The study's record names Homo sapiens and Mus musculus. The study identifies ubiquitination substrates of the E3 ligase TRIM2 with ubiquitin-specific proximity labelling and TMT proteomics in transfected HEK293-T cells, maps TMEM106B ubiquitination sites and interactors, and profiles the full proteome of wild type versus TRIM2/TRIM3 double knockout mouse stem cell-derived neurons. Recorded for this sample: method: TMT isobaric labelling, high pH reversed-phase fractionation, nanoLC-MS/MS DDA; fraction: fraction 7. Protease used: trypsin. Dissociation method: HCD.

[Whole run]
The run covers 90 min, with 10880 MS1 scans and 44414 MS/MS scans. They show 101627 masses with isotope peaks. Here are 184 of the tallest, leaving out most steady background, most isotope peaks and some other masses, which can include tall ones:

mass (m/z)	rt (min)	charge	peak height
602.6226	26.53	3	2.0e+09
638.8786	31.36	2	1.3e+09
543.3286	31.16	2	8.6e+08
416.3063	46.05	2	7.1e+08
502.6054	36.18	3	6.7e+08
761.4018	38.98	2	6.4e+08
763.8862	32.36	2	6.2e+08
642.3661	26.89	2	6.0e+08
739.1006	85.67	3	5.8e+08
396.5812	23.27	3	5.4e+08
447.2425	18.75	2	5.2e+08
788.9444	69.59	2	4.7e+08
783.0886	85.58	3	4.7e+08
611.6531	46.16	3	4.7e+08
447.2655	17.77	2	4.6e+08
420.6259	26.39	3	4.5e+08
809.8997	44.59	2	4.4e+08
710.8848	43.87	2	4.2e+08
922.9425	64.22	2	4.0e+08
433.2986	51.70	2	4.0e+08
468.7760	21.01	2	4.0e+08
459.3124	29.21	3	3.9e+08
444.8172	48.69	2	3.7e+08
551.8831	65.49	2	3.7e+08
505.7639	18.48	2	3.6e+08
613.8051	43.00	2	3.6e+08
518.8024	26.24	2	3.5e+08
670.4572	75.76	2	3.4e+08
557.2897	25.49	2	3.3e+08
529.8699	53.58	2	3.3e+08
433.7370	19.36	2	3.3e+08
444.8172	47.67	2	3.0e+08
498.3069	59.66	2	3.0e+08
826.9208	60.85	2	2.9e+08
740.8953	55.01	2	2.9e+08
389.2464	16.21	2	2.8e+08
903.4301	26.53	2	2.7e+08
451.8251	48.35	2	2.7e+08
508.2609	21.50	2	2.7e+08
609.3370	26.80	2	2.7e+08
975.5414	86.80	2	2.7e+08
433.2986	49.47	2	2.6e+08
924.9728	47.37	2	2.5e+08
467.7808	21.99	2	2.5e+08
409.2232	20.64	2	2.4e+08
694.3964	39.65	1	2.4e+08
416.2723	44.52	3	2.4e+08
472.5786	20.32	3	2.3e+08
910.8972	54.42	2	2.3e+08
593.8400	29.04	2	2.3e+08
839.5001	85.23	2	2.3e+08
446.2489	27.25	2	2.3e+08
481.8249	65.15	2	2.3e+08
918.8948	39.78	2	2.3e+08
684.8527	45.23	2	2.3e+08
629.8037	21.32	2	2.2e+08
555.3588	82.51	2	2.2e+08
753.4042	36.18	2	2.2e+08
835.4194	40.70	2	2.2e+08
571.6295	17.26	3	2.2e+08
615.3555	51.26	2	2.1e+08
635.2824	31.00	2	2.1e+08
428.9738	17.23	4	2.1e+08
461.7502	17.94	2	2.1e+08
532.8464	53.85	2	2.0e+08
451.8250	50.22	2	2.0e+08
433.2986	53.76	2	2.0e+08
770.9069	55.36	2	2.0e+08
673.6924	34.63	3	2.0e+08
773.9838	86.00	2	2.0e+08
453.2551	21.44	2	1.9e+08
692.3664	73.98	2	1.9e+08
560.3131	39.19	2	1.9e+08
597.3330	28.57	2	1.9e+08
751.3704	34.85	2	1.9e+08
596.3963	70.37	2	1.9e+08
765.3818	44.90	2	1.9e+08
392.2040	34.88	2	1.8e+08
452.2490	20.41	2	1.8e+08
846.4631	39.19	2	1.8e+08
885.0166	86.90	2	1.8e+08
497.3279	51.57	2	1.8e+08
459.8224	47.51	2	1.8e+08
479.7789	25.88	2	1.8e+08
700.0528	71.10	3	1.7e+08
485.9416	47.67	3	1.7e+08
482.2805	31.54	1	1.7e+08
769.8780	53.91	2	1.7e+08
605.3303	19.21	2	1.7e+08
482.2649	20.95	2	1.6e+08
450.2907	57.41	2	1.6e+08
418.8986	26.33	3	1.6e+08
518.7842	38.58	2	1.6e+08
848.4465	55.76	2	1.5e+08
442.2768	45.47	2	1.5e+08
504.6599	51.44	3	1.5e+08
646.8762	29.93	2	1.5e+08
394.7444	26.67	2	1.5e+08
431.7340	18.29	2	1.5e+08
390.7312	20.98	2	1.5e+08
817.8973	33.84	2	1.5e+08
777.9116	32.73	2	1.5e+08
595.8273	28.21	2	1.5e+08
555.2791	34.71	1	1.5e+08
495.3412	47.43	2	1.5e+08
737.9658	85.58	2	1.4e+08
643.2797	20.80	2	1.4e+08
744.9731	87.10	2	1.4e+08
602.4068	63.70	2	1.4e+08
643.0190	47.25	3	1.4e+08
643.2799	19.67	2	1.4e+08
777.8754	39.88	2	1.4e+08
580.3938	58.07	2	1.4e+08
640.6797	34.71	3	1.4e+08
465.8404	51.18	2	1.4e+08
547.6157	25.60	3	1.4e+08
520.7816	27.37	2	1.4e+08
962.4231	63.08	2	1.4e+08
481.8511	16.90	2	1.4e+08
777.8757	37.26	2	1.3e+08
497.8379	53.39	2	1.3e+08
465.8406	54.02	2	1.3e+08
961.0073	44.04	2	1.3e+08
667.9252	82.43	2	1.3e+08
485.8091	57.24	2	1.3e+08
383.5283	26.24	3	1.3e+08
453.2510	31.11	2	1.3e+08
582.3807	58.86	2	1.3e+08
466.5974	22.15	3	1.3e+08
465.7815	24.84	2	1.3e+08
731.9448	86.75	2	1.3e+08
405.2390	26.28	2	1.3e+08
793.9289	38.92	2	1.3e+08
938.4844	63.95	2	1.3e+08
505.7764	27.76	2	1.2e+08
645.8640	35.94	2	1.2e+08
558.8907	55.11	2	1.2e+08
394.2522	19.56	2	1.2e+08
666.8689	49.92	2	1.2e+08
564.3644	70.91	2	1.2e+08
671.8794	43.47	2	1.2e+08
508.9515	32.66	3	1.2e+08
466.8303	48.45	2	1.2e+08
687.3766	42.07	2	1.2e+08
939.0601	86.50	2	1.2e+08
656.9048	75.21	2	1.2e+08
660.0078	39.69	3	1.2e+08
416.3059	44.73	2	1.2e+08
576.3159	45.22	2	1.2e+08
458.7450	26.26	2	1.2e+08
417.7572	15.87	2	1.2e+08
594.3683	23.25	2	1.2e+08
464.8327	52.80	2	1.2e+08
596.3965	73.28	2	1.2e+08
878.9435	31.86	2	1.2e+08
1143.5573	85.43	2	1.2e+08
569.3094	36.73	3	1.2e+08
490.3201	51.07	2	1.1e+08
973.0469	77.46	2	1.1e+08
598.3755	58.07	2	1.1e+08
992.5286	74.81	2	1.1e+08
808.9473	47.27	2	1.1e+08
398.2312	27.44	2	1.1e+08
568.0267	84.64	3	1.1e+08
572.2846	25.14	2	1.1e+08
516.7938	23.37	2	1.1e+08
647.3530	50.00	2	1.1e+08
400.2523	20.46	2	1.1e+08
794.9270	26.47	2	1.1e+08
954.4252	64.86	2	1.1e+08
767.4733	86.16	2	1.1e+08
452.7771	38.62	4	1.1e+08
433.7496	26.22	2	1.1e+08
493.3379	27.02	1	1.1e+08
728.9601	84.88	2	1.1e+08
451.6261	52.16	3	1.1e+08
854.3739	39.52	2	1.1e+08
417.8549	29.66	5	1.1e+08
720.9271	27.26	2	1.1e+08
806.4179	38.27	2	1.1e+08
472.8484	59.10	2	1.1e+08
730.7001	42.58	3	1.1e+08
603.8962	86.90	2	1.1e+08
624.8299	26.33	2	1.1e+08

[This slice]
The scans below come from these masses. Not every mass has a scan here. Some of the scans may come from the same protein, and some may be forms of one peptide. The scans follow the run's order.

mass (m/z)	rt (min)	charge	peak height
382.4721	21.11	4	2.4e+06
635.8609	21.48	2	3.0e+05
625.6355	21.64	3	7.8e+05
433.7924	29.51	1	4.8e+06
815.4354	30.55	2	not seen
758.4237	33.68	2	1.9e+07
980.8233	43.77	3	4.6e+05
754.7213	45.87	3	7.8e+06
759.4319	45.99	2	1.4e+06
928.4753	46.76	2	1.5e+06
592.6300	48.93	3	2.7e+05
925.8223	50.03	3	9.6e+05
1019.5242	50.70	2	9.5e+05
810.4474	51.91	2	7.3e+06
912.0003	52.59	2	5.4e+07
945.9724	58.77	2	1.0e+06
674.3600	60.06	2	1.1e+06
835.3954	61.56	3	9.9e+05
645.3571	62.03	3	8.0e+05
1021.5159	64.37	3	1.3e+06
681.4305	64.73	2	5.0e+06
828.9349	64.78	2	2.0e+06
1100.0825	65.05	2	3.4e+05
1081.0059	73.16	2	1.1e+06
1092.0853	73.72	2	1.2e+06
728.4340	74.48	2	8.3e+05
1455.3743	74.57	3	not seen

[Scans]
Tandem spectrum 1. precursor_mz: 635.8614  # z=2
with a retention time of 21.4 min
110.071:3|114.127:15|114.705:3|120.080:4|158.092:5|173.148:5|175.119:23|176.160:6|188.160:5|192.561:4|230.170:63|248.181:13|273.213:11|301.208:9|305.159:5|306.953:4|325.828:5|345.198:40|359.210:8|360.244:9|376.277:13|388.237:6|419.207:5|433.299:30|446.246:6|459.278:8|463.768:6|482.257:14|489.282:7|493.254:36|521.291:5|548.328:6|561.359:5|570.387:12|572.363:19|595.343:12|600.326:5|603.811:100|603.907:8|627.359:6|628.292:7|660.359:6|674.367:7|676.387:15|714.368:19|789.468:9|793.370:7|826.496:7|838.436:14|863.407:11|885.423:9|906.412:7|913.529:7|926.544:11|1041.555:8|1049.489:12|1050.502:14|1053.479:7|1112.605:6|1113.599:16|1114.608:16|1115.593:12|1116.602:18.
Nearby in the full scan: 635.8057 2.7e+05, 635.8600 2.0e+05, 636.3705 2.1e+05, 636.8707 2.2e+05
Peptide matches:
* [TMT6plex]-DHLQN[Deamidated]GK[TMT6plex] (prob. 65%)
* [TMT6plex]-DHIQN[Deamidated]GK[TMT6plex] (prob. 35%)
Protein: Nucleolar RNA helicase 2 (Ddx21, Q9JIK5)
Interpreted peaks (best match): 110.07 -> Imm-H, 230.17 -> intact tag, 345.20 -> b1, 376.28 -> y1, 433.30 -> y2, 463.77 -> y6++, 482.26 -> b2, 548.33 -> y3, 595.34 -> b3, 627.36 -> precursor-NH3++, 676.39 -> y4, 789.47 -> y5, 838.44 -> b5

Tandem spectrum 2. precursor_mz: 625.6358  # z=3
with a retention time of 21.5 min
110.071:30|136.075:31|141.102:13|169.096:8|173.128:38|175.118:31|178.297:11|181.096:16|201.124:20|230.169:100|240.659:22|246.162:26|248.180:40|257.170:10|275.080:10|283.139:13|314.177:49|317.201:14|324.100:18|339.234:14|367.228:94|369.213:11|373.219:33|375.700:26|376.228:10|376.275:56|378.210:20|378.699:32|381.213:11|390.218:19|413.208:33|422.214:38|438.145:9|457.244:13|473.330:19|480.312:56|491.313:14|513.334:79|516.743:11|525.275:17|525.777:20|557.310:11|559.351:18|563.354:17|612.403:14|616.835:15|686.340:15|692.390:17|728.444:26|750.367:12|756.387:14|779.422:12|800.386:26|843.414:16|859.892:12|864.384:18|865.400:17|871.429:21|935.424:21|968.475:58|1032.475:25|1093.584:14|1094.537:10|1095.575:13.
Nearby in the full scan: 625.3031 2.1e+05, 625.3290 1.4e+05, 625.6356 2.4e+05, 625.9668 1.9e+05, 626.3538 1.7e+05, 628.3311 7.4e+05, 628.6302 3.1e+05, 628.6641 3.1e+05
Peptide matches:
* [TMT6plex]-HLM[Oxidation]ESPANEM[Oxidation]TPTR (prob. 99%)
Protein: Cytosol aminopeptidase (Lap3, Q9CPY7)
Interpreted peaks: 110.07 -> Imm-H, 175.12 -> y1, 230.17 -> intact tag, 240.66 -> b2++, 283.14 -> internal PAN, 314.18 -> b3++, 339.23 -> a1, 367.23 -> b1, 373.22 -> y3, 378.70 -> b4++, 413.21 -> b5-H2O++, 422.21 -> b5++, 457.24 -> y4-NH3, 480.31 -> b2, 516.74 -> y9++, 686.34 -> y6-CH4SO, 692.39 -> b4-CH4SO, 756.39 -> b4, 779.42 -> b5-CH4SO, 800.39 -> y7-CH4SO, 843.41 -> b5, 864.38 -> y7, 871.43 -> y8-CH4SO, 935.42 -> y8, 968.48 -> y9-CH4SO, 1032.48 -> y9

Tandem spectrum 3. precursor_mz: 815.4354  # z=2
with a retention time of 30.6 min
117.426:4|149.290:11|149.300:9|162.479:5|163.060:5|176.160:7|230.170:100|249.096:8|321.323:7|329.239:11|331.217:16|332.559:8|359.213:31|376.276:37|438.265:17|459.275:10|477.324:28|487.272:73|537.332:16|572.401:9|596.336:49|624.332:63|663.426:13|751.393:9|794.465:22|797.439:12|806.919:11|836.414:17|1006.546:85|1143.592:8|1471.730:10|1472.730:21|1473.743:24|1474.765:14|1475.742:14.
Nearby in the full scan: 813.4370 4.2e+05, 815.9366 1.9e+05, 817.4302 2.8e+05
Peptide matches:
* [TMT6plex]-EQHPDMSVTK[TMT6plex] (prob. 99%)
Protein: Band 4.1-like protein 3 (Epb41l3, Q9WV92) (or a close relative)
Interpreted peaks: 230.17 -> intact tag, 331.22 -> a1, 359.21 -> b1, 376.28 -> y1, 459.28 -> a2, 477.32 -> y2, 487.27 -> b2, 596.34 -> a3, 624.33 -> b3, 663.43 -> y4, 794.47 -> y5, 806.92 -> precursor-NH3++, 836.41 -> b5, 1006.55 -> y7

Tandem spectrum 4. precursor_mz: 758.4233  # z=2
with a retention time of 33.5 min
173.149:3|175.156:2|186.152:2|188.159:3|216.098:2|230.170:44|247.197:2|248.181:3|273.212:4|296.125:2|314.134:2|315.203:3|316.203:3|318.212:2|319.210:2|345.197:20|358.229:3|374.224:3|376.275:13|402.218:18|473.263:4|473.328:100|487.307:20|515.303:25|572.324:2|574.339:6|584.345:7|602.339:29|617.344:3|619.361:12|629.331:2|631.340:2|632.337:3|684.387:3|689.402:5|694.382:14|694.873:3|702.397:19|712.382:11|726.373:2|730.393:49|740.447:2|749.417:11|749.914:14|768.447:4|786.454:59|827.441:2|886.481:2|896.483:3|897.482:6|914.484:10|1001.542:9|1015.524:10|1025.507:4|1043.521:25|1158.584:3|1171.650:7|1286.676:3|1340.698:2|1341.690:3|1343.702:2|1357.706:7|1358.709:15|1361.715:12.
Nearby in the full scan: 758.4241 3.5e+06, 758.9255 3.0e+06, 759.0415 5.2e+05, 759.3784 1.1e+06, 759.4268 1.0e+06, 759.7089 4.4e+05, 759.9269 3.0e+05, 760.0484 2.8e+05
Peptide matches:
* [TMT6plex]-DGLSQPSEPK[TMT6plex] (prob. 99%)
Protein: Nucleolar RNA helicase 2 (Ddx21, Q9JIK5)
Interpreted peaks: 216.10 -> internal SQ, 230.17 -> intact tag, 296.13 -> internal PSE-H2O, 314.13 -> internal PSE, 345.20 -> b1, 374.22 -> a2, 376.28 -> y1, 402.22 -> b2, 473.33 -> y2, 487.31 -> a3, 515.30 -> b3, 574.34 -> a4, 602.34 -> b4, 689.40 -> y4, 702.40 -> a5, 712.38 -> b5-H2O, 730.39 -> b5, 749.42 -> precursor-H2O++, 749.91 -> precursor-NH3++, 768.45 -> y5-H2O, 786.45 -> y5, 827.44 -> b6, 886.48 -> a7, 897.48 -> y6-NH3, 914.48 -> b7, 1001.54 -> y7, 1015.52 -> a8, 1025.51 -> b8-H2O, 1043.52 -> b8, 1171.65 -> y9

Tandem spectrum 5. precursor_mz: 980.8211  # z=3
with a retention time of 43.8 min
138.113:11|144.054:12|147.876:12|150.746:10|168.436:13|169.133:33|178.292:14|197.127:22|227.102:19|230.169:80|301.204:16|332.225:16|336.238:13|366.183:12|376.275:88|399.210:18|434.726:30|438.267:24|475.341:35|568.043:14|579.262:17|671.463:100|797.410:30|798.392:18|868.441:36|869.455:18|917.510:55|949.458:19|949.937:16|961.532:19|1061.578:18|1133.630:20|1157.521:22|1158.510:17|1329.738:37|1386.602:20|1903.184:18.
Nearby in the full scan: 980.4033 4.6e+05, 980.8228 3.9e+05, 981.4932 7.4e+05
Peptide matches:
* [TMT6plex]-AHSSGGAAC[Carbamidomethyl]EATGPEPVATC[Carbamidomethyl]EPVVK[TMT6plex] (prob. 90%)
Protein: 2',5'-phosphodiesterase 12 (Pde12, Q3TIU4)
Interpreted peaks: 169.13 -> internal PV-CO, 197.13 -> internal PV, 227.10 -> internal PE, 230.17 -> intact tag, 301.20 -> b1, 336.24 -> y4++, 376.28 -> y1, 399.21 -> b7++, 434.73 -> b8++, 438.27 -> b2, 475.34 -> y2, 579.26 -> b10++, 671.46 -> y4, 797.41 -> b7, 868.44 -> b8, 1061.58 -> y7, 1157.52 -> b10, 1386.60 -> b13

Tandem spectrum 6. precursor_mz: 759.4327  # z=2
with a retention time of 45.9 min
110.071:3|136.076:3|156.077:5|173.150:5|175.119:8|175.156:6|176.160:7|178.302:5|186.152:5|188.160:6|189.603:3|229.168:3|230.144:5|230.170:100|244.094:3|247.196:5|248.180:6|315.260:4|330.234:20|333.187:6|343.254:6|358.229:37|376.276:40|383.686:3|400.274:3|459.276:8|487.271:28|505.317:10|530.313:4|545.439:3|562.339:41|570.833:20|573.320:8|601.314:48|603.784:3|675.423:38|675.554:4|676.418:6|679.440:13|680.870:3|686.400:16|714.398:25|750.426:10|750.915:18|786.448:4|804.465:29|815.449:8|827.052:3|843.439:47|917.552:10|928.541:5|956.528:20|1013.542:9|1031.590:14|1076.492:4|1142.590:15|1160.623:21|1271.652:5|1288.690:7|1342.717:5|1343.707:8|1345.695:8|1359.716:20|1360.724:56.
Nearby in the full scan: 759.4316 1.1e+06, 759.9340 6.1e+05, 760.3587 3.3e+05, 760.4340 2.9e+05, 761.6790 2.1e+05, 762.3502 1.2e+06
Peptide matches:
* [TMT6plex]-QENIELGEK[TMT6plex] (prob. 99%)
Protein: Gamma-taxilin (Txlng, Q8BHN1)
Interpreted peaks: 230.17 -> intact tag, 244.09 -> internal EN, 330.23 -> a1, 358.23 -> b1, 376.28 -> y1, 459.28 -> y6++, 487.27 -> b2, 505.32 -> y2, 562.34 -> y3, 573.32 -> a3, 601.31 -> b3, 675.42 -> y4, 686.40 -> a4, 714.40 -> b4, 750.43 -> precursor-H2O++, 750.92 -> precursor-NH3++, 786.45 -> y5-H2O, 804.47 -> y5, 815.45 -> a5, 843.44 -> b5, 917.55 -> y6, 956.53 -> b6, 1013.54 -> b7, 1031.59 -> y7, 1142.59 -> b8

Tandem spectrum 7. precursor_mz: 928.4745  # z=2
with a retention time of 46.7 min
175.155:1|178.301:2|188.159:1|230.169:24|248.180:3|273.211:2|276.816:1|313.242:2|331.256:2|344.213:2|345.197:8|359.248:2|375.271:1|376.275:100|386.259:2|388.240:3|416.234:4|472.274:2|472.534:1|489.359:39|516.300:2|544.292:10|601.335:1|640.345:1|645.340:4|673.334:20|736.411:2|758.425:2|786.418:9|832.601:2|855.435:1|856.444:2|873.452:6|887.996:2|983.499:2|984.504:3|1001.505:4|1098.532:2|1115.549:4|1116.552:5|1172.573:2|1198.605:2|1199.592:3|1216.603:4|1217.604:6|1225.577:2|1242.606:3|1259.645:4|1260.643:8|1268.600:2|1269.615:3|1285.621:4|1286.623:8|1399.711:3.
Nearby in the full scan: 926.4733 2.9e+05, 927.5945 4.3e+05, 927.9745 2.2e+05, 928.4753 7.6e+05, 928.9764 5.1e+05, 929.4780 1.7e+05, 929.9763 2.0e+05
Peptide matches:
* [TMT6plex]-DAQELSQNTC[Trioxidation]IK[TMT6plex] (prob. 90%)
Protein: Nucleolar RNA helicase 2 (Ddx21, Q9JIK5)
Interpreted peaks: 230.17 -> intact tag, 345.20 -> b1, 359.25 -> y1-NH3, 376.28 -> y1, 388.24 -> a2, 416.23 -> b2, 489.36 -> y2, 516.30 -> a3, 544.29 -> b3, 640.35 -> y3, 645.34 -> a4, 673.33 -> b4, 758.43 -> a5, 786.42 -> b5, 855.44 -> y5, 873.45 -> b6, 983.50 -> y6, 1001.51 -> b7, 1098.53 -> b8-NH3, 1115.55 -> b8, 1216.60 -> b9, 1217.60 -> b9 13C

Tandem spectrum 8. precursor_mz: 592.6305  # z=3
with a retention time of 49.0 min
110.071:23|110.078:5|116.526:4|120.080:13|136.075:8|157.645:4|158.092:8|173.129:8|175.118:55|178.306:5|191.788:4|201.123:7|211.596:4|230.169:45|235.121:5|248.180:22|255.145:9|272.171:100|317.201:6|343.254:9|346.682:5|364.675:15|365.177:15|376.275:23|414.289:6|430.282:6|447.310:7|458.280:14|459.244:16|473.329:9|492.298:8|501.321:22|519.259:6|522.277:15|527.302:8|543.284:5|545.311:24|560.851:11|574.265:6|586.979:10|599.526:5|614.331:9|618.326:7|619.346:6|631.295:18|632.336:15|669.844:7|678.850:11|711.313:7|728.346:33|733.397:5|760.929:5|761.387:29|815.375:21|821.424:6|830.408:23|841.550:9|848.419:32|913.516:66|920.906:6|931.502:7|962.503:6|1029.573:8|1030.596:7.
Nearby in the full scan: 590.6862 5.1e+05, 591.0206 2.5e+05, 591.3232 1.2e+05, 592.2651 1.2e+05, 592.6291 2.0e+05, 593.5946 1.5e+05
Peptide matches:
* [TMT6plex]-SLDSESISPGDFHR (prob. 99%)
Protein: Rho GTPase-activating protein 29 (Arhgap29, Q8CGF1)
Interpreted peaks: 110.07 -> Imm-H, 120.08 -> Imm-F, 158.09 -> y1-NH3, 175.12 -> y1, 230.17 -> intact tag, 317.20 -> b1, 364.68 -> y6++, 430.28 -> b2, 459.24 -> y3, 527.30 -> b3-H2O, 545.31 -> b3, 574.27 -> y4, 614.33 -> b4-H2O, 631.30 -> y5, 632.34 -> b4, 711.31 -> y6-NH3, 728.35 -> y6, 761.39 -> b5, 815.38 -> y7, 830.41 -> b6-H2O, 848.42 -> b6

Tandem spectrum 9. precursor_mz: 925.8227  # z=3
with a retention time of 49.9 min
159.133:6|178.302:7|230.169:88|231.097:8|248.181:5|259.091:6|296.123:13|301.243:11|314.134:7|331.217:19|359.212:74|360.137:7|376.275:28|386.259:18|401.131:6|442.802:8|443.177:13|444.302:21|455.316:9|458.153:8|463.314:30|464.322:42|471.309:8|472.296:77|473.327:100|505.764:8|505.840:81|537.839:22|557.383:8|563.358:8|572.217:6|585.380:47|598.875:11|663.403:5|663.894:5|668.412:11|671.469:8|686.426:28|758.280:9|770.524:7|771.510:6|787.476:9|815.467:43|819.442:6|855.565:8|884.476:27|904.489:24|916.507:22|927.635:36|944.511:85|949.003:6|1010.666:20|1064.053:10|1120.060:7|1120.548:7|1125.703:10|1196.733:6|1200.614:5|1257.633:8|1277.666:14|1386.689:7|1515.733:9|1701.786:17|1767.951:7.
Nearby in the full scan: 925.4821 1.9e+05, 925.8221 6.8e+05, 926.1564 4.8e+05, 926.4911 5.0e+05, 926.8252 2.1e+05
Peptide matches:
* [TMT6plex]-EIITEEPSEEEADM[Oxidation]PK[TMT6plex]PK[TMT6plex] (prob. 99%)
Protein: Nucleolar RNA helicase 2 (Ddx21, Q9JIK5)
Interpreted peaks: 230.17 -> intact tag, 231.10 -> internal TE, 259.09 -> internal EE, 296.12 -> internal EPS-H2O, 314.13 -> internal EPS, 331.22 -> a1, 359.21 -> b1, 360.14 -> internal TEE, 376.28 -> y1, 443.18 -> internal EEPS, 444.30 -> a2, 455.32 -> y2-H2O, 464.32 -> y4++, 472.30 -> b2, 473.33 -> y2, 505.84 -> y5-CH4SO++, 537.84 -> y5++, 557.38 -> a3, 572.22 -> internal PSEEE, 585.38 -> b3, 668.41 -> b4-H2O, 686.43 -> b4, 787.48 -> a5, 815.47 -> b5, 904.49 -> precursor-CH4SO+++, 927.64 -> y4, 944.51 -> b6, 1125.70 -> y6-CH4SO, 1196.73 -> y7-CH4SO, 1257.63 -> b9, 1386.69 -> b10, 1515.73 -> b11, 1701.79 -> b13, 1767.95 -> y12-CH4SO

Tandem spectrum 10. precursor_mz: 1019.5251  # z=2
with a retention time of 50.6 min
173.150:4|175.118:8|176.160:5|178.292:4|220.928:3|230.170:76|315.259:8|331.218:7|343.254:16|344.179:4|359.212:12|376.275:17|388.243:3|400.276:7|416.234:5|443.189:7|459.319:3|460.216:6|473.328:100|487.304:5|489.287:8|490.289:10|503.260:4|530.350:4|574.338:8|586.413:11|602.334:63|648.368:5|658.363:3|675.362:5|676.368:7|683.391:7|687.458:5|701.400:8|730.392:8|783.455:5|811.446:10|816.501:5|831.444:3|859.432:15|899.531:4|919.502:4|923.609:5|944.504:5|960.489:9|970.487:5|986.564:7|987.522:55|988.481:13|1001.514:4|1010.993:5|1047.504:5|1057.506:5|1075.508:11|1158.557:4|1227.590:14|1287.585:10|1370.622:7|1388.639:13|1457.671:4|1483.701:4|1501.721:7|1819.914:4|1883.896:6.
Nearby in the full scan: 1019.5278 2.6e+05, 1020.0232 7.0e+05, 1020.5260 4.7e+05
Peptide matches:
* [TMT6plex]-LGSDGAEESM[Oxidation]ETLPK[TMT6plex] (prob. 99%)
Protein: Nucleolar RNA helicase 2 (Ddx21, Q9JIK5)
Interpreted peaks: 230.17 -> intact tag, 315.26 -> a1, 343.25 -> b1, 344.18 -> internal ETL, 376.28 -> y1, 400.28 -> b2, 473.33 -> y2, 487.30 -> b3, 574.34 -> a4, 586.41 -> y3, 602.33 -> b4, 687.46 -> y4, 730.39 -> b6, 816.50 -> y5, 831.44 -> a7, 859.43 -> b7, 986.56 -> y7-CH4SO, 987.52 -> precursor-CH4SO++, 988.48 -> b8, 1057.51 -> b9-H2O, 1075.51 -> b9, 1287.59 -> b11-CH4SO, 1388.64 -> b12-CH4SO, 1501.72 -> b13-CH4SO

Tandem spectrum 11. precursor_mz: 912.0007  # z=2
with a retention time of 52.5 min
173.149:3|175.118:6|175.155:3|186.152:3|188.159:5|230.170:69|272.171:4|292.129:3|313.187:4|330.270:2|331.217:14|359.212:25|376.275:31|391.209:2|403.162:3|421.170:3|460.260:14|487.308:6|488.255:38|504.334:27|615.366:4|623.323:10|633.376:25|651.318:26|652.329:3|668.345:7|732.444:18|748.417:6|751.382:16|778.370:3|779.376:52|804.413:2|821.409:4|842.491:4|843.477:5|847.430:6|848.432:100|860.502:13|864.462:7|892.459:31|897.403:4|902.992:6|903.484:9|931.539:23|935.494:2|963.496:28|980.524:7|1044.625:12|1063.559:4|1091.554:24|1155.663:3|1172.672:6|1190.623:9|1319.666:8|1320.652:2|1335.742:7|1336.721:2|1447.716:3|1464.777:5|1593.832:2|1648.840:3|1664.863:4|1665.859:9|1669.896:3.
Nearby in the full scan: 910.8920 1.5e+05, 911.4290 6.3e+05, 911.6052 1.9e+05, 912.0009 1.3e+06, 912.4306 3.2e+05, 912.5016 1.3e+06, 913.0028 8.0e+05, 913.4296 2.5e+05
Peptide matches:
* [TMT6plex]-EEYQLAQVEQK[TMT6plex] (prob. 99%)
Protein: Nucleolar RNA helicase 2 (Ddx21, Q9JIK5)
Interpreted peaks: 230.17 -> intact tag, 292.13 -> internal YQ, 313.19 -> internal QLA, 331.22 -> a1, 359.21 -> b1, 376.28 -> y1, 403.16 -> internal EYQ-H2O, 421.17 -> internal EYQ, 460.26 -> a2, 487.31 -> y2-NH3, 488.26 -> b2, 504.33 -> y2, 615.37 -> y3-H2O, 623.32 -> a3, 633.38 -> y3, 651.32 -> b3, 732.44 -> y4, 751.38 -> a4, 779.38 -> b4, 842.49 -> y5-H2O, 843.48 -> y5-NH3, 860.50 -> y5, 864.46 -> a5, 892.46 -> b5, 902.99 -> precursor-H2O++, 903.48 -> precursor-NH3++, 931.54 -> y6, 963.50 -> b6, 1044.63 -> y7, 1063.56 -> a7, 1091.55 -> b7, 1155.66 -> y8-NH3, 1172.67 -> y8, 1190.62 -> b8, 1319.67 -> b9, 1335.74 -> y9, 1447.72 -> b10, 1464.78 -> y10

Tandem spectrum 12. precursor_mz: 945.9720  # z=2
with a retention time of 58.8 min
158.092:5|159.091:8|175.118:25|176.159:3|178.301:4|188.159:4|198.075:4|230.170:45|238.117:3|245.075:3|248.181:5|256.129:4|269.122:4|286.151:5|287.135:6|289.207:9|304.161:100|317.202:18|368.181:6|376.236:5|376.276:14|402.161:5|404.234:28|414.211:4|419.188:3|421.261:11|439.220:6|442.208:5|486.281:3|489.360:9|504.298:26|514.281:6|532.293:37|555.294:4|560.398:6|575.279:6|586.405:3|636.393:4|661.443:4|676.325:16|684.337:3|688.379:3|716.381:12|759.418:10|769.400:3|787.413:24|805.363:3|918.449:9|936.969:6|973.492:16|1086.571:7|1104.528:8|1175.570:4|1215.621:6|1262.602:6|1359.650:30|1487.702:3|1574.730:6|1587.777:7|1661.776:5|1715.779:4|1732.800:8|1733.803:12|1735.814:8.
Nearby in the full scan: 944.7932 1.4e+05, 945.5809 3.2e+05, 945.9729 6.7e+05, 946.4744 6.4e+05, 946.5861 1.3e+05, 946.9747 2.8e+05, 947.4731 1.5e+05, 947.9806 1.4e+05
Peptide matches:
* [TMT6plex]-SSQPSAWIETGVDER (prob. 99%)
Protein: 2',5'-phosphodiesterase 12 (Pde12, Q3TIU4)
Interpreted peaks: 158.09 -> y1-NH3, 159.09 -> Imm-W, 175.12 -> y1, 230.17 -> intact tag, 238.12 -> internal PSA-H2O, 245.08 -> internal DE, 256.13 -> internal PSA, 286.15 -> y2-H2O, 287.14 -> y2-NH3, 289.21 -> a1, 304.16 -> y2, 317.20 -> b1, 376.24 -> a2, 402.16 -> y3-NH3, 404.23 -> b2, 419.19 -> y3, 442.21 -> internal PSAW, 504.30 -> a3, 514.28 -> b3-H2O, 532.29 -> b3, 555.29 -> internal PSAWI, 575.28 -> y5, 676.33 -> y6, 684.34 -> internal PSAWIE, 688.38 -> a5, 716.38 -> b5, 759.42 -> a6, 769.40 -> b6-H2O, 787.41 -> b6, 805.36 -> y7, 918.45 -> y8, 936.97 -> precursor-H2O++, 973.49 -> b7, 1086.57 -> b8, 1104.53 -> y9, 1175.57 -> y10, 1215.62 -> b9, 1262.60 -> y11, 1359.65 -> y12, 1487.70 -> y13, 1574.73 -> y14, 1587.78 -> b13

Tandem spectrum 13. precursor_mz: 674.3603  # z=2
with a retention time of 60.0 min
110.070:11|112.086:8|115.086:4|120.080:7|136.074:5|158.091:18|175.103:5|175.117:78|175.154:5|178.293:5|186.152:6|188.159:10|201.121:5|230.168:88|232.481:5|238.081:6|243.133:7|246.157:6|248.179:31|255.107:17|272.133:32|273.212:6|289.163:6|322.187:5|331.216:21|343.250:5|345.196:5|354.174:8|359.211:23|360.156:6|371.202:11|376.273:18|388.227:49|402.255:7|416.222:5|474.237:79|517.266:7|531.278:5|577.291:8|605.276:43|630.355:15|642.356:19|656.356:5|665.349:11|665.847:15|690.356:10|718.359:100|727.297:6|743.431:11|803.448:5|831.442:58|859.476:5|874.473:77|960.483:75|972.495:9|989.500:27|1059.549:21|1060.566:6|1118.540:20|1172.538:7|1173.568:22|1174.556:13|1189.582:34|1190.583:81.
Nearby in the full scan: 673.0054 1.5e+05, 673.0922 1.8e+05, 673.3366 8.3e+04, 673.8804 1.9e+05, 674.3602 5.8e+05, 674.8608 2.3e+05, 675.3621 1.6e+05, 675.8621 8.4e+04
Peptide matches:
* [TMT6plex]-EDMLLEVNR (prob. 99%)
Protein: Choline kinase alpha (Chka, O54804)
Interpreted peaks: 112.09 -> Imm-R-NH3, 158.09 -> y1-NH3, 175.12 -> y1, 230.17 -> intact tag, 243.13 -> internal LE, 272.13 -> y2-NH3, 289.16 -> y2, 331.22 -> a1, 359.21 -> b1, 360.16 -> internal DML, 371.20 -> y3-NH3, 388.23 -> y3, 474.24 -> b2, 517.27 -> y4, 605.28 -> b3, 630.36 -> y5, 665.35 -> precursor-H2O++, 665.85 -> precursor-NH3++, 718.36 -> b4, 743.43 -> y6, 803.45 -> a5, 831.44 -> b5, 874.47 -> y7, 960.48 -> b6, 989.50 -> y8, 1059.55 -> b7

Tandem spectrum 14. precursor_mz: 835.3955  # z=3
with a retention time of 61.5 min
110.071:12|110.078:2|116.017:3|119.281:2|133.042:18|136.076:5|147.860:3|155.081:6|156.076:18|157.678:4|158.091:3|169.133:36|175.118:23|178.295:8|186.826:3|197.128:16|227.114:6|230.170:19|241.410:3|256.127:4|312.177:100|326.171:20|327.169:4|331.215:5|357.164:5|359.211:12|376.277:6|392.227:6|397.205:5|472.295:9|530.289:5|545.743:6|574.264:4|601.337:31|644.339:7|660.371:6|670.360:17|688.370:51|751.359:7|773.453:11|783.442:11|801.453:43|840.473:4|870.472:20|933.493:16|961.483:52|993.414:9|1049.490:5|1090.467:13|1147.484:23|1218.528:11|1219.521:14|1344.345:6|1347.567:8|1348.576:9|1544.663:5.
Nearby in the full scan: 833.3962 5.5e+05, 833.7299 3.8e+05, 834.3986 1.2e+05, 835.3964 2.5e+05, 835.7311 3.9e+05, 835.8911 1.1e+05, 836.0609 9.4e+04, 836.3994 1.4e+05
Peptide matches:
* [TMT6plex]-ELESLC[Carbamidomethyl]PVEAGPGTC[Carbamidomethyl]TFDHR (prob. 99%)
Protein: 2',5'-phosphodiesterase 12 (Pde12, Q3TIU4)
Interpreted peaks: 110.07 -> Imm-H, 133.04 -> Imm-C(cam), 155.08 -> internal GP, 158.09 -> y1-NH3, 169.13 -> internal PV-CO, 175.12 -> y1, 197.13 -> internal PV, 230.17 -> intact tag, 256.13 -> internal PGT, 312.18 -> y2, 326.17 -> internal PVE, 331.22 -> a1, 359.21 -> b1, 397.21 -> internal PVEA, 472.30 -> b2, 545.74 -> y9++, 601.34 -> b3, 660.37 -> a4, 670.36 -> b4-H2O, 688.37 -> b4, 773.45 -> a5, 783.44 -> b5-H2O, 801.45 -> b5, 933.49 -> a6, 961.48 -> b6, 993.41 -> y8, 1090.47 -> y9, 1147.48 -> y10, 1218.53 -> y11, 1219.52 -> y11 13C, 1347.57 -> y12, 1348.58 -> y12 13C

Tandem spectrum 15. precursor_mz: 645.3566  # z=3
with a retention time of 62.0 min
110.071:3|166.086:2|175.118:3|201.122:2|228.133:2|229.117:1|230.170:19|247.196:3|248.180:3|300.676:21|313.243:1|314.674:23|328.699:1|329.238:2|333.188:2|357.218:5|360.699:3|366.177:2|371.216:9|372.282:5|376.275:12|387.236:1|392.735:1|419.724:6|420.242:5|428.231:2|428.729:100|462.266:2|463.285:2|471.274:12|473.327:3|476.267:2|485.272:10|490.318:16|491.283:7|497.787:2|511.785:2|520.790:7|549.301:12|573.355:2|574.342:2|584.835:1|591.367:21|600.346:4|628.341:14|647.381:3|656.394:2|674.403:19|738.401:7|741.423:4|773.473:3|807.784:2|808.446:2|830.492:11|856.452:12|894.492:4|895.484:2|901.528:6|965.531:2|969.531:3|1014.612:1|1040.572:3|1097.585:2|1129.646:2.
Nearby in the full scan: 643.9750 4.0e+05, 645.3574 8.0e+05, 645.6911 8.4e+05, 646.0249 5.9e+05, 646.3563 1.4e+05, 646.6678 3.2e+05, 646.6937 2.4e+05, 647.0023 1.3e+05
Peptide matches:
* [TMT6plex]-W[Trp->Kynurenin]AHLDIAGVM[Oxidation]TNK[TMT6plex] (prob. 90%)
Protein: Cytosol aminopeptidase (Lap3, Q9CPY7)
Interpreted peaks: 110.07 -> Imm-H, 201.12 -> internal LD-CO, 228.13 -> internal AGV, 229.12 -> internal LD, 230.17 -> intact tag, 314.67 -> b3++, 360.70 -> y4-H2O++, 366.18 -> internal HLD, 371.22 -> b4++, 376.28 -> y1, 419.72 -> b5-H2O++, 420.24 -> b1, 428.73 -> b5++, 463.29 -> a2, 476.27 -> b6-H2O++, 485.27 -> b6++, 490.32 -> y2, 491.28 -> b2, 511.79 -> b7-H2O++, 520.79 -> b7++, 549.30 -> b8++, 573.36 -> y3-H2O, 574.34 -> y3-NH3, 591.37 -> y3, 600.35 -> a3, 628.34 -> b3, 674.40 -> y4-CH4SO, 738.40 -> y4, 741.42 -> b4, 773.47 -> y5-CH4SO, 830.49 -> y6-CH4SO, 856.45 -> b5, 894.49 -> y6, 901.53 -> y7-CH4SO, 965.53 -> y7, 969.53 -> b6, 1014.61 -> y8-CH4SO, 1040.57 -> b7, 1097.59 -> b8, 1129.65 -> y9-CH4SO

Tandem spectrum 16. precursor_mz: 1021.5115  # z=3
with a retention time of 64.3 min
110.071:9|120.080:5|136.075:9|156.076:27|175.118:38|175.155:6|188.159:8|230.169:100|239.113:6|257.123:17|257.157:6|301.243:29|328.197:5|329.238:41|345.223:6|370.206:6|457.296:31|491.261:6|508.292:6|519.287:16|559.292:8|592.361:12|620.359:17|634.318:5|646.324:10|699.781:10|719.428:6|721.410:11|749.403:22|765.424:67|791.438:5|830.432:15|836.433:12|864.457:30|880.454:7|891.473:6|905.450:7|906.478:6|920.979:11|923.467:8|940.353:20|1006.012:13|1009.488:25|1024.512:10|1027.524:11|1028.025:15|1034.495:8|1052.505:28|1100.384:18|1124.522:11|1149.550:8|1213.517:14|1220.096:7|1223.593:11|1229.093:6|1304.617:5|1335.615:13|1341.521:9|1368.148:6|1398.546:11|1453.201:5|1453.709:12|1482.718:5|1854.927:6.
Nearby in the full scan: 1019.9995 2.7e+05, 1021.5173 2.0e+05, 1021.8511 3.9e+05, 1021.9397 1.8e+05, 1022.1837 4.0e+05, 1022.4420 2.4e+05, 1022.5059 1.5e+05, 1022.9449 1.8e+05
Peptide matches:
* [TMT6plex]-VQYESSEPADFK[TMT6plex]VDEDGTVYAVR (prob. 99%)
Protein: Cadherin-2 (Cdh2, P15116)
Interpreted peaks: 120.08 -> Imm-F, 136.08 -> Imm-Y, 175.12 -> y1, 230.17 -> intact tag, 257.16 -> y2-NH3, 301.24 -> a1, 328.20 -> y3-NH3, 329.24 -> b1, 345.22 -> y3, 457.30 -> b2, 491.26 -> y4-NH3, 508.29 -> y4, 592.36 -> a3, 620.36 -> b3, 719.43 -> internal DFK[TMT6plex]V, 721.41 -> a4, 749.40 -> b4, 765.42 -> y7, 836.43 -> b5, 864.46 -> y13++, 880.45 -> y8, 905.45 -> b6-H2O, 923.47 -> b6, 1006.01 -> y16++, 1009.49 -> y9, 1024.51 -> a7, 1027.52 -> b14++, 1028.03 -> b14++ 13C, 1034.50 -> b7-H2O, 1052.51 -> b7, 1124.52 -> y10, 1149.55 -> b8, 1220.10 -> b18-NH3++, 1223.59 -> y11, 1335.62 -> b10

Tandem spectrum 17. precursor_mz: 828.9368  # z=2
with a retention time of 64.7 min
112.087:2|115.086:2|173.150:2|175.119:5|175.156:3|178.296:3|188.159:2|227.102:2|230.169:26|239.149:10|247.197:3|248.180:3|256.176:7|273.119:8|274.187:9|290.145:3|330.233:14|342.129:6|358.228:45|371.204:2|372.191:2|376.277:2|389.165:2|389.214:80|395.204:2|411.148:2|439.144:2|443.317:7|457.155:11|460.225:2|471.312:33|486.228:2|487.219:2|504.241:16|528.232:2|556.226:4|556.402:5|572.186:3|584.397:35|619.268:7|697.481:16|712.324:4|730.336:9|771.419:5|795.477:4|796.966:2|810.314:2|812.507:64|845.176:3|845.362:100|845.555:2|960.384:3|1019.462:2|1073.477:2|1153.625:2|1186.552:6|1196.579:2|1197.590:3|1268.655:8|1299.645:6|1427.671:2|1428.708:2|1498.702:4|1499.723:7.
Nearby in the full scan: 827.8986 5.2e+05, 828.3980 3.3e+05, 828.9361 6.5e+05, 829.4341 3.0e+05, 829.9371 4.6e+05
Peptide matches:
* [TMT6plex]-QLLIDPEDDVRD (prob. 99%)
Protein: Cadherin-2 (Cdh2, P15116) (or a close relative)
Interpreted peaks: 112.09 -> Imm-R-NH3, 227.10 -> internal PE, 230.17 -> intact tag, 256.18 -> internal VR, 273.12 -> y2-NH3, 290.15 -> y2, 330.23 -> a1, 342.13 -> internal DPE, 358.23 -> b1, 371.20 -> y3-H2O, 372.19 -> y3-NH3, 389.21 -> y3, 443.32 -> a2, 457.16 -> internal DPED, 471.31 -> b2, 486.23 -> y4-H2O, 487.22 -> y4-NH3, 504.24 -> y4, 528.23 -> y9-H2O++, 556.23 -> internal PEDDV, 556.40 -> a3, 584.40 -> b3, 619.27 -> y5, 697.48 -> b4, 712.32 -> internal PEDDVR, 795.48 -> b5-NH3, 812.51 -> b5, 845.36 -> y7, 960.38 -> y8, 1073.48 -> y9, 1153.63 -> b8, 1186.55 -> y10, 1268.66 -> b9, 1299.65 -> y11

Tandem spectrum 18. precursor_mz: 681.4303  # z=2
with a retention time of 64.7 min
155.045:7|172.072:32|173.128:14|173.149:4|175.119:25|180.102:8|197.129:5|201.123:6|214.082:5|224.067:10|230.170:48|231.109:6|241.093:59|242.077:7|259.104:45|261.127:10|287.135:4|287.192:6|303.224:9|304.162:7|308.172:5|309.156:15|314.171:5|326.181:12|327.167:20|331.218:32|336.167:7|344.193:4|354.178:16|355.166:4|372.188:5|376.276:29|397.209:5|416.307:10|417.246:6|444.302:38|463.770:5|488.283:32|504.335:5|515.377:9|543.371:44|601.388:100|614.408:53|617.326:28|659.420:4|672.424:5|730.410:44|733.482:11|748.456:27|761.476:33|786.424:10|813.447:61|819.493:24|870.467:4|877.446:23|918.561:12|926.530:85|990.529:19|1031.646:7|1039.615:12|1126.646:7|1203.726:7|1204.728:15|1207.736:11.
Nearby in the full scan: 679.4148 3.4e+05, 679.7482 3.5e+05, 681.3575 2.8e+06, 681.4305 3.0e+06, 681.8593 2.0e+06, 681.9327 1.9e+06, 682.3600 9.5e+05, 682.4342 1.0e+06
Peptide matches:
* [TMT6plex]-TLVAFPQK[TMT6plex] (prob. 99%)
Protein: NADH dehydrogenase (Ubiquinone) flavoprotein 3 (Ndufv3, Q91WP8)
Interpreted peaks: 230.17 -> intact tag, 303.22 -> a1, 331.22 -> b1, 376.28 -> y1, 416.31 -> a2, 444.30 -> b2, 504.34 -> y2, 515.38 -> a3, 543.37 -> b3, 601.39 -> y3, 614.41 -> b4, 672.42 -> precursor-H2O++, 733.48 -> a5, 748.46 -> y4, 761.48 -> b5, 819.49 -> y5, 918.56 -> y6, 1031.65 -> y7

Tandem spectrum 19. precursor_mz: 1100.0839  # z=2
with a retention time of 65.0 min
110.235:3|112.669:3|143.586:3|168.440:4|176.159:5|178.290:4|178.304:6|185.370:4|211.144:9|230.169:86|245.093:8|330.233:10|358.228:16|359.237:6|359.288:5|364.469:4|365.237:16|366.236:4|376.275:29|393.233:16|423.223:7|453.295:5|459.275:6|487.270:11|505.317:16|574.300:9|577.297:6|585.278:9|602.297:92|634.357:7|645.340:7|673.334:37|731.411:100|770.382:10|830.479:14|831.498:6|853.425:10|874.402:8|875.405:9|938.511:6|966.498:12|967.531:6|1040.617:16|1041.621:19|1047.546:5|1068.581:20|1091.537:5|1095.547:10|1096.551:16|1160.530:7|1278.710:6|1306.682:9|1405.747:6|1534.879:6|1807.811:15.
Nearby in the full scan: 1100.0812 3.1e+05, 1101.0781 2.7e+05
Peptide matches:
* [TMT6plex]-QEDAPM[Oxidation]IEPLVPEEK[TMT6plex] (prob. 99%)
Protein: a variant or close relative of Band 4.1-like protein 3 (Epb41l3, Q9WV92)
Interpreted peaks: 211.14 -> internal PL, 230.17 -> intact tag, 245.09 -> internal PM[Oxidation], 330.23 -> a1, 358.23 -> b1, 376.28 -> y1, 459.28 -> a2, 487.27 -> b2, 505.32 -> y2, 574.30 -> a3, 602.30 -> b3, 634.36 -> y3, 645.34 -> a4, 673.33 -> b4, 731.41 -> y4, 770.38 -> b5, 830.48 -> y5, 853.43 -> b6-CH4SO, 1040.62 -> y7, 1041.62 -> y7 13C, 1095.55 -> b8-CH4SO

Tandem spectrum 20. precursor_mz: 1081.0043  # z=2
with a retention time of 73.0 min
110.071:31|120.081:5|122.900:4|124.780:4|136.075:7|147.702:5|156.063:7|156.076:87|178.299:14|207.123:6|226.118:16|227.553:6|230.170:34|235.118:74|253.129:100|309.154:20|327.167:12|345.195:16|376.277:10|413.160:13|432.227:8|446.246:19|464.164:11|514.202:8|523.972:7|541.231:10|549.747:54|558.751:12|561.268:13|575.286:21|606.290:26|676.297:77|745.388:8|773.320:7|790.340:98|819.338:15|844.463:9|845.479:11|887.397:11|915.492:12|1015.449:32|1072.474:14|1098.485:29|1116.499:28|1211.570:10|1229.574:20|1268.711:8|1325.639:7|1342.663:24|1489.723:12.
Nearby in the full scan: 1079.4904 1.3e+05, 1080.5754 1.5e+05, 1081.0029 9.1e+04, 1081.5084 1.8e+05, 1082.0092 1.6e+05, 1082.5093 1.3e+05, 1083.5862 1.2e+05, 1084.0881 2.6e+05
Peptide matches:
* [TMT6plex]-DSEDNPQTLLFSATC[Carbamidomethyl]PH (prob. 99%)
Protein: Nucleolar RNA helicase 2 (Ddx21, Q9JIK5)
Interpreted peaks: 110.07 -> Imm-H, 120.08 -> Imm-F, 156.08 -> y1, 226.12 -> internal PQ, 230.17 -> intact tag, 235.12 -> y2-H2O, 253.13 -> y2, 309.15 -> internal PQT-H2O, 327.17 -> internal PQT, 345.20 -> b1, 413.16 -> y3, 432.23 -> b2, 514.20 -> y4, 561.27 -> b3, 676.30 -> b4, 773.32 -> b5-NH3, 790.34 -> b5, 819.34 -> y7, 887.40 -> b6, 1015.45 -> b7, 1072.47 -> precursor-NH3++, 1098.49 -> b8-H2O, 1116.50 -> b8, 1211.57 -> b9-H2O, 1229.57 -> b9, 1325.64 -> b10-NH3, 1342.66 -> b10, 1489.72 -> b11

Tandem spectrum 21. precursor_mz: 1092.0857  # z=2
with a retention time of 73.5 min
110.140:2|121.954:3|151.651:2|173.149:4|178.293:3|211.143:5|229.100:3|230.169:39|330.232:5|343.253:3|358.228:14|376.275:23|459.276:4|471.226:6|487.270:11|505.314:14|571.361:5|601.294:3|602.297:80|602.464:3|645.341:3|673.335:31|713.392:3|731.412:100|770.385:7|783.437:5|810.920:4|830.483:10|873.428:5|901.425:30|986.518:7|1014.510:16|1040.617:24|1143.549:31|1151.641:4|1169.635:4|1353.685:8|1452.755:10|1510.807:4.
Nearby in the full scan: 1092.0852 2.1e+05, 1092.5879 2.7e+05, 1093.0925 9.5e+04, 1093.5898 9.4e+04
Relative to scan 19, the neutral mass is about 16.00 Da lighter. Recurring here: that scan's b3, b4, b5, y1, y2, y4, y5 and y7.
Peptide matches:
* [TMT6plex]-QEDAPMIEPLVPEEK[TMT6plex] (prob. 99%)
Protein: a variant or close relative of Band 4.1-like protein 3 (Epb41l3, Q9WV92)
Interpreted peaks: 211.14 -> internal PL, 229.10 -> internal PM, 230.17 -> intact tag, 330.23 -> a1, 358.23 -> b1, 376.28 -> y1, 459.28 -> a2, 471.23 -> internal PMIE, 487.27 -> b2, 505.31 -> y2, 602.30 -> b3, 645.34 -> a4, 673.34 -> b4, 731.41 -> y4, 770.39 -> b5, 830.48 -> y5, 873.43 -> a6, 901.43 -> b6, 986.52 -> a7, 1014.51 -> b7, 1040.62 -> y7, 1143.55 -> b8, 1151.64 -> y8-H2O, 1353.69 -> b10, 1452.76 -> b11

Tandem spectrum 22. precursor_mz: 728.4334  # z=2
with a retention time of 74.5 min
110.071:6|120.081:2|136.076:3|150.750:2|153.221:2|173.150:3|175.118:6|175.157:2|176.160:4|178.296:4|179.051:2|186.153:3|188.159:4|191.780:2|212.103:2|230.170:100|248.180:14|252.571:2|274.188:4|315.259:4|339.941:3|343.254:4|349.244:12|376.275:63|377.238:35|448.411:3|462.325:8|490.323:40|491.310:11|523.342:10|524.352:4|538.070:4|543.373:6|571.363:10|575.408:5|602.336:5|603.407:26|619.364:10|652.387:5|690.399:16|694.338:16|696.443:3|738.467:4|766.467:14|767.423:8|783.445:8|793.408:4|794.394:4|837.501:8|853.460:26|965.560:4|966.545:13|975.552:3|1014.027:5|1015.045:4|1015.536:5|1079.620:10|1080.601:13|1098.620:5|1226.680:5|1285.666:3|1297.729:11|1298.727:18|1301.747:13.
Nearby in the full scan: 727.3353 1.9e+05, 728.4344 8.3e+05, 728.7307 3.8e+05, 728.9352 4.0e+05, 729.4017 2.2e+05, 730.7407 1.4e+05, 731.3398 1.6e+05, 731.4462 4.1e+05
Peptide matches:
* [TMT6plex]-FLIYAQDK[TMT6plex] (prob. 99%)
Protein: Cadherin-2 (Cdh2, P15116)
Interpreted peaks: 120.08 -> Imm-F, 136.08 -> Imm-Y, 230.17 -> intact tag, 349.24 -> a1, 376.28 -> y1, 377.24 -> b1, 462.33 -> a2, 490.32 -> b2, 491.31 -> y2, 575.41 -> a3, 602.34 -> y3-NH3, 603.41 -> b3, 619.36 -> y3, 690.40 -> y4, 766.47 -> b4, 837.50 -> b5, 853.46 -> y5, 965.56 -> b6, 966.55 -> y6, 1079.62 -> y7, 1080.60 -> b7

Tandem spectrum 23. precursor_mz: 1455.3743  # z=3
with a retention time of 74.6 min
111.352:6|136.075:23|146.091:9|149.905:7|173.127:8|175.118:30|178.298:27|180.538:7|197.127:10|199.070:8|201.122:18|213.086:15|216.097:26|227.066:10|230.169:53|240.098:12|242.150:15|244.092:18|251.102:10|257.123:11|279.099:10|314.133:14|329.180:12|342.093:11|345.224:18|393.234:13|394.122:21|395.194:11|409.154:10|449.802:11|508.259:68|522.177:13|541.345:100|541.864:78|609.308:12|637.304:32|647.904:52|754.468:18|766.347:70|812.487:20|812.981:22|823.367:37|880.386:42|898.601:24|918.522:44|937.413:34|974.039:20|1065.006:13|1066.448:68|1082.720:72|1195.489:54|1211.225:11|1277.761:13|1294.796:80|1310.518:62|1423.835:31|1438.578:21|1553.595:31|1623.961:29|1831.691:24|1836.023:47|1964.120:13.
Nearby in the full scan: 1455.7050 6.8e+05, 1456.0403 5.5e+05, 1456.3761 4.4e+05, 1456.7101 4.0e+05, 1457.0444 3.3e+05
Peptide matches:
* [TMT6plex]-YDEEGGGEEDQDYDLSQLQQPDTVEPDAIK[TMT6plex]PVGIR (prob. 99%)
Protein: Cadherin-2 (Cdh2, P15116)
Interpreted peaks: 136.08 -> Imm-Y, 173.13 -> internal LS-CO, 175.12 -> y1, 197.13 -> internal PV, 201.12 -> internal LS, 213.09 -> internal PD, 216.10 -> internal SQ, 230.17 -> intact tag, 242.15 -> internal QL, 244.09 -> internal DQ, 251.10 -> internal DY-CO, 257.12 -> internal QQ, 279.10 -> internal DY, 314.13 -> internal PDT, 329.18 -> internal LSQ, 345.22 -> y3, 393.23 -> b1, 394.12 -> internal DYD, 449.80 -> y6++, 508.26 -> b2, 541.35 -> y5, 541.86 -> y8++, 609.31 -> a3, 637.30 -> b3, 647.90 -> y10++, 754.47 -> internal PDAIK[TMT6plex], 766.35 -> b4, 812.49 -> y13++, 823.37 -> b5, 880.39 -> b6, 898.60 -> y6, 918.52 -> y15++, 937.41 -> b7, 974.04 -> y16-NH3++, 1066.45 -> b8, 1082.72 -> y8, 1195.49 -> b9, 1277.76 -> y10-NH3, 1294.80 -> y10, 1310.52 -> b10, 1423.84 -> y11, 1438.58 -> b11, 1553.60 -> b12, 1623.96 -> y13, 1831.69 -> b14, 1836.02 -> y15, 1964.12 -> y16

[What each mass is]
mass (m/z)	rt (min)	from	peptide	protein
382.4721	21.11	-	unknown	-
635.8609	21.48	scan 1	[TMT6plex]-DHLQN[Deamidated]GK[TMT6plex] (I or L uncertain)	Ddx21
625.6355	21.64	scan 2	[TMT6plex]-HLM[Oxidation]ESPANEM[Oxidation]TPTR	Lap3
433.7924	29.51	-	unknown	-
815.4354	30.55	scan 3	[TMT6plex]-EQHPDMSVTK[TMT6plex]	Epb41l3 (or a close relative)
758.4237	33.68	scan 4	[TMT6plex]-DGLSQPSEPK[TMT6plex]	Ddx21
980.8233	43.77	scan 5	[TMT6plex]-AHSSGGAAC[Carbamidomethyl]EATGPEPVATC[Carbamidomethyl]EPVVK[TMT6plex]	Pde12
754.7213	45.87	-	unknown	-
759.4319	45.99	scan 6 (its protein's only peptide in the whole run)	[TMT6plex]-QENIELGEK[TMT6plex]	Txlng (rests on one peptide)
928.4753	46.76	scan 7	[TMT6plex]-DAQELSQNTC[Trioxidation]IK[TMT6plex]	Ddx21
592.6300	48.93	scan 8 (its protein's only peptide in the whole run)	[TMT6plex]-SLDSESISPGDFHR	Arhgap29 (rests on one peptide)
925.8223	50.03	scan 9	[TMT6plex]-EIITEEPSEEEADM[Oxidation]PK[TMT6plex]PK[TMT6plex]	Ddx21
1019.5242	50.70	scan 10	[TMT6plex]-LGSDGAEESM[Oxidation]ETLPK[TMT6plex]	Ddx21
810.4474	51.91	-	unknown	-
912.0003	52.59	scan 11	[TMT6plex]-EEYQLAQVEQK[TMT6plex]	Ddx21
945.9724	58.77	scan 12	[TMT6plex]-SSQPSAWIETGVDER	Pde12
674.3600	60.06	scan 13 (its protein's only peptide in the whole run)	[TMT6plex]-EDMLLEVNR	Chka (rests on one peptide)
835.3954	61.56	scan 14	[TMT6plex]-ELESLC[Carbamidomethyl]PVEAGPGTC[Carbamidomethyl]TFDHR	Pde12
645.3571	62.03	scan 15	[TMT6plex]-W[Trp->Kynurenin]AHLDIAGVM[Oxidation]TNK[TMT6plex]	Lap3
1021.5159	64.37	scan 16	[TMT6plex]-VQYESSEPADFK[TMT6plex]VDEDGTVYAVR	Cdh2
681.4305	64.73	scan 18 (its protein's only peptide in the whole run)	[TMT6plex]-TLVAFPQK[TMT6plex]	Ndufv3 (rests on one peptide)
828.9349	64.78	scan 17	[TMT6plex]-QLLIDPEDDVRD	Cdh2 (or a close relative)
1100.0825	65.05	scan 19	[TMT6plex]-QEDAPM[Oxidation]IEPLVPEEK[TMT6plex]	a variant or close relative of Epb41l3
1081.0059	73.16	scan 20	[TMT6plex]-DSEDNPQTLLFSATC[Carbamidomethyl]PH	Ddx21
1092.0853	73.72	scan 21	[TMT6plex]-QEDAPMIEPLVPEEK[TMT6plex]	a variant or close relative of Epb41l3
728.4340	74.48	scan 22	[TMT6plex]-FLIYAQDK[TMT6plex]	Cdh2
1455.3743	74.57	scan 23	[TMT6plex]-YDEEGGGEEDQDYDLSQLQQPDTVEPDAIK[TMT6plex]PVGIR	Cdh2

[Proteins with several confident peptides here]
- Scans 1, 4, 7, 9, 10, 11 and 20: 7 peptides of Nucleolar RNA helicase 2 (Ddx21, Q9JIK5). These scans cover residues 11-25, 111-128, 223-232, 393-399, 436-452, 522-533 and 617-627 of its 851 residues.
- Scans 2 and 15: 2 peptides of Cytosol aminopeptidase (Lap3, Q9CPY7). These scans cover residues 201-214 and 477-489 of its 519 residues.
- Scans 3, 19 and 21: 2 peptides of Band 4.1-like protein 3 (Epb41l3, Q9WV92) or of its close relatives.
- Scans 5, 12 and 14: 3 peptides of 2',5'-phosphodiesterase 12 (Pde12, Q3TIU4). These scans cover residues 99-123, 218-232 and 262-281 of its 608 residues.
- Scans 16, 17, 22 and 23: 4 peptides of Cadherin-2 (Cdh2, P15116). These scans cover residues 69-91, 102-109, 757-768 and 773-807 of its 906 residues. 1 of the peptides could also come from a close relative.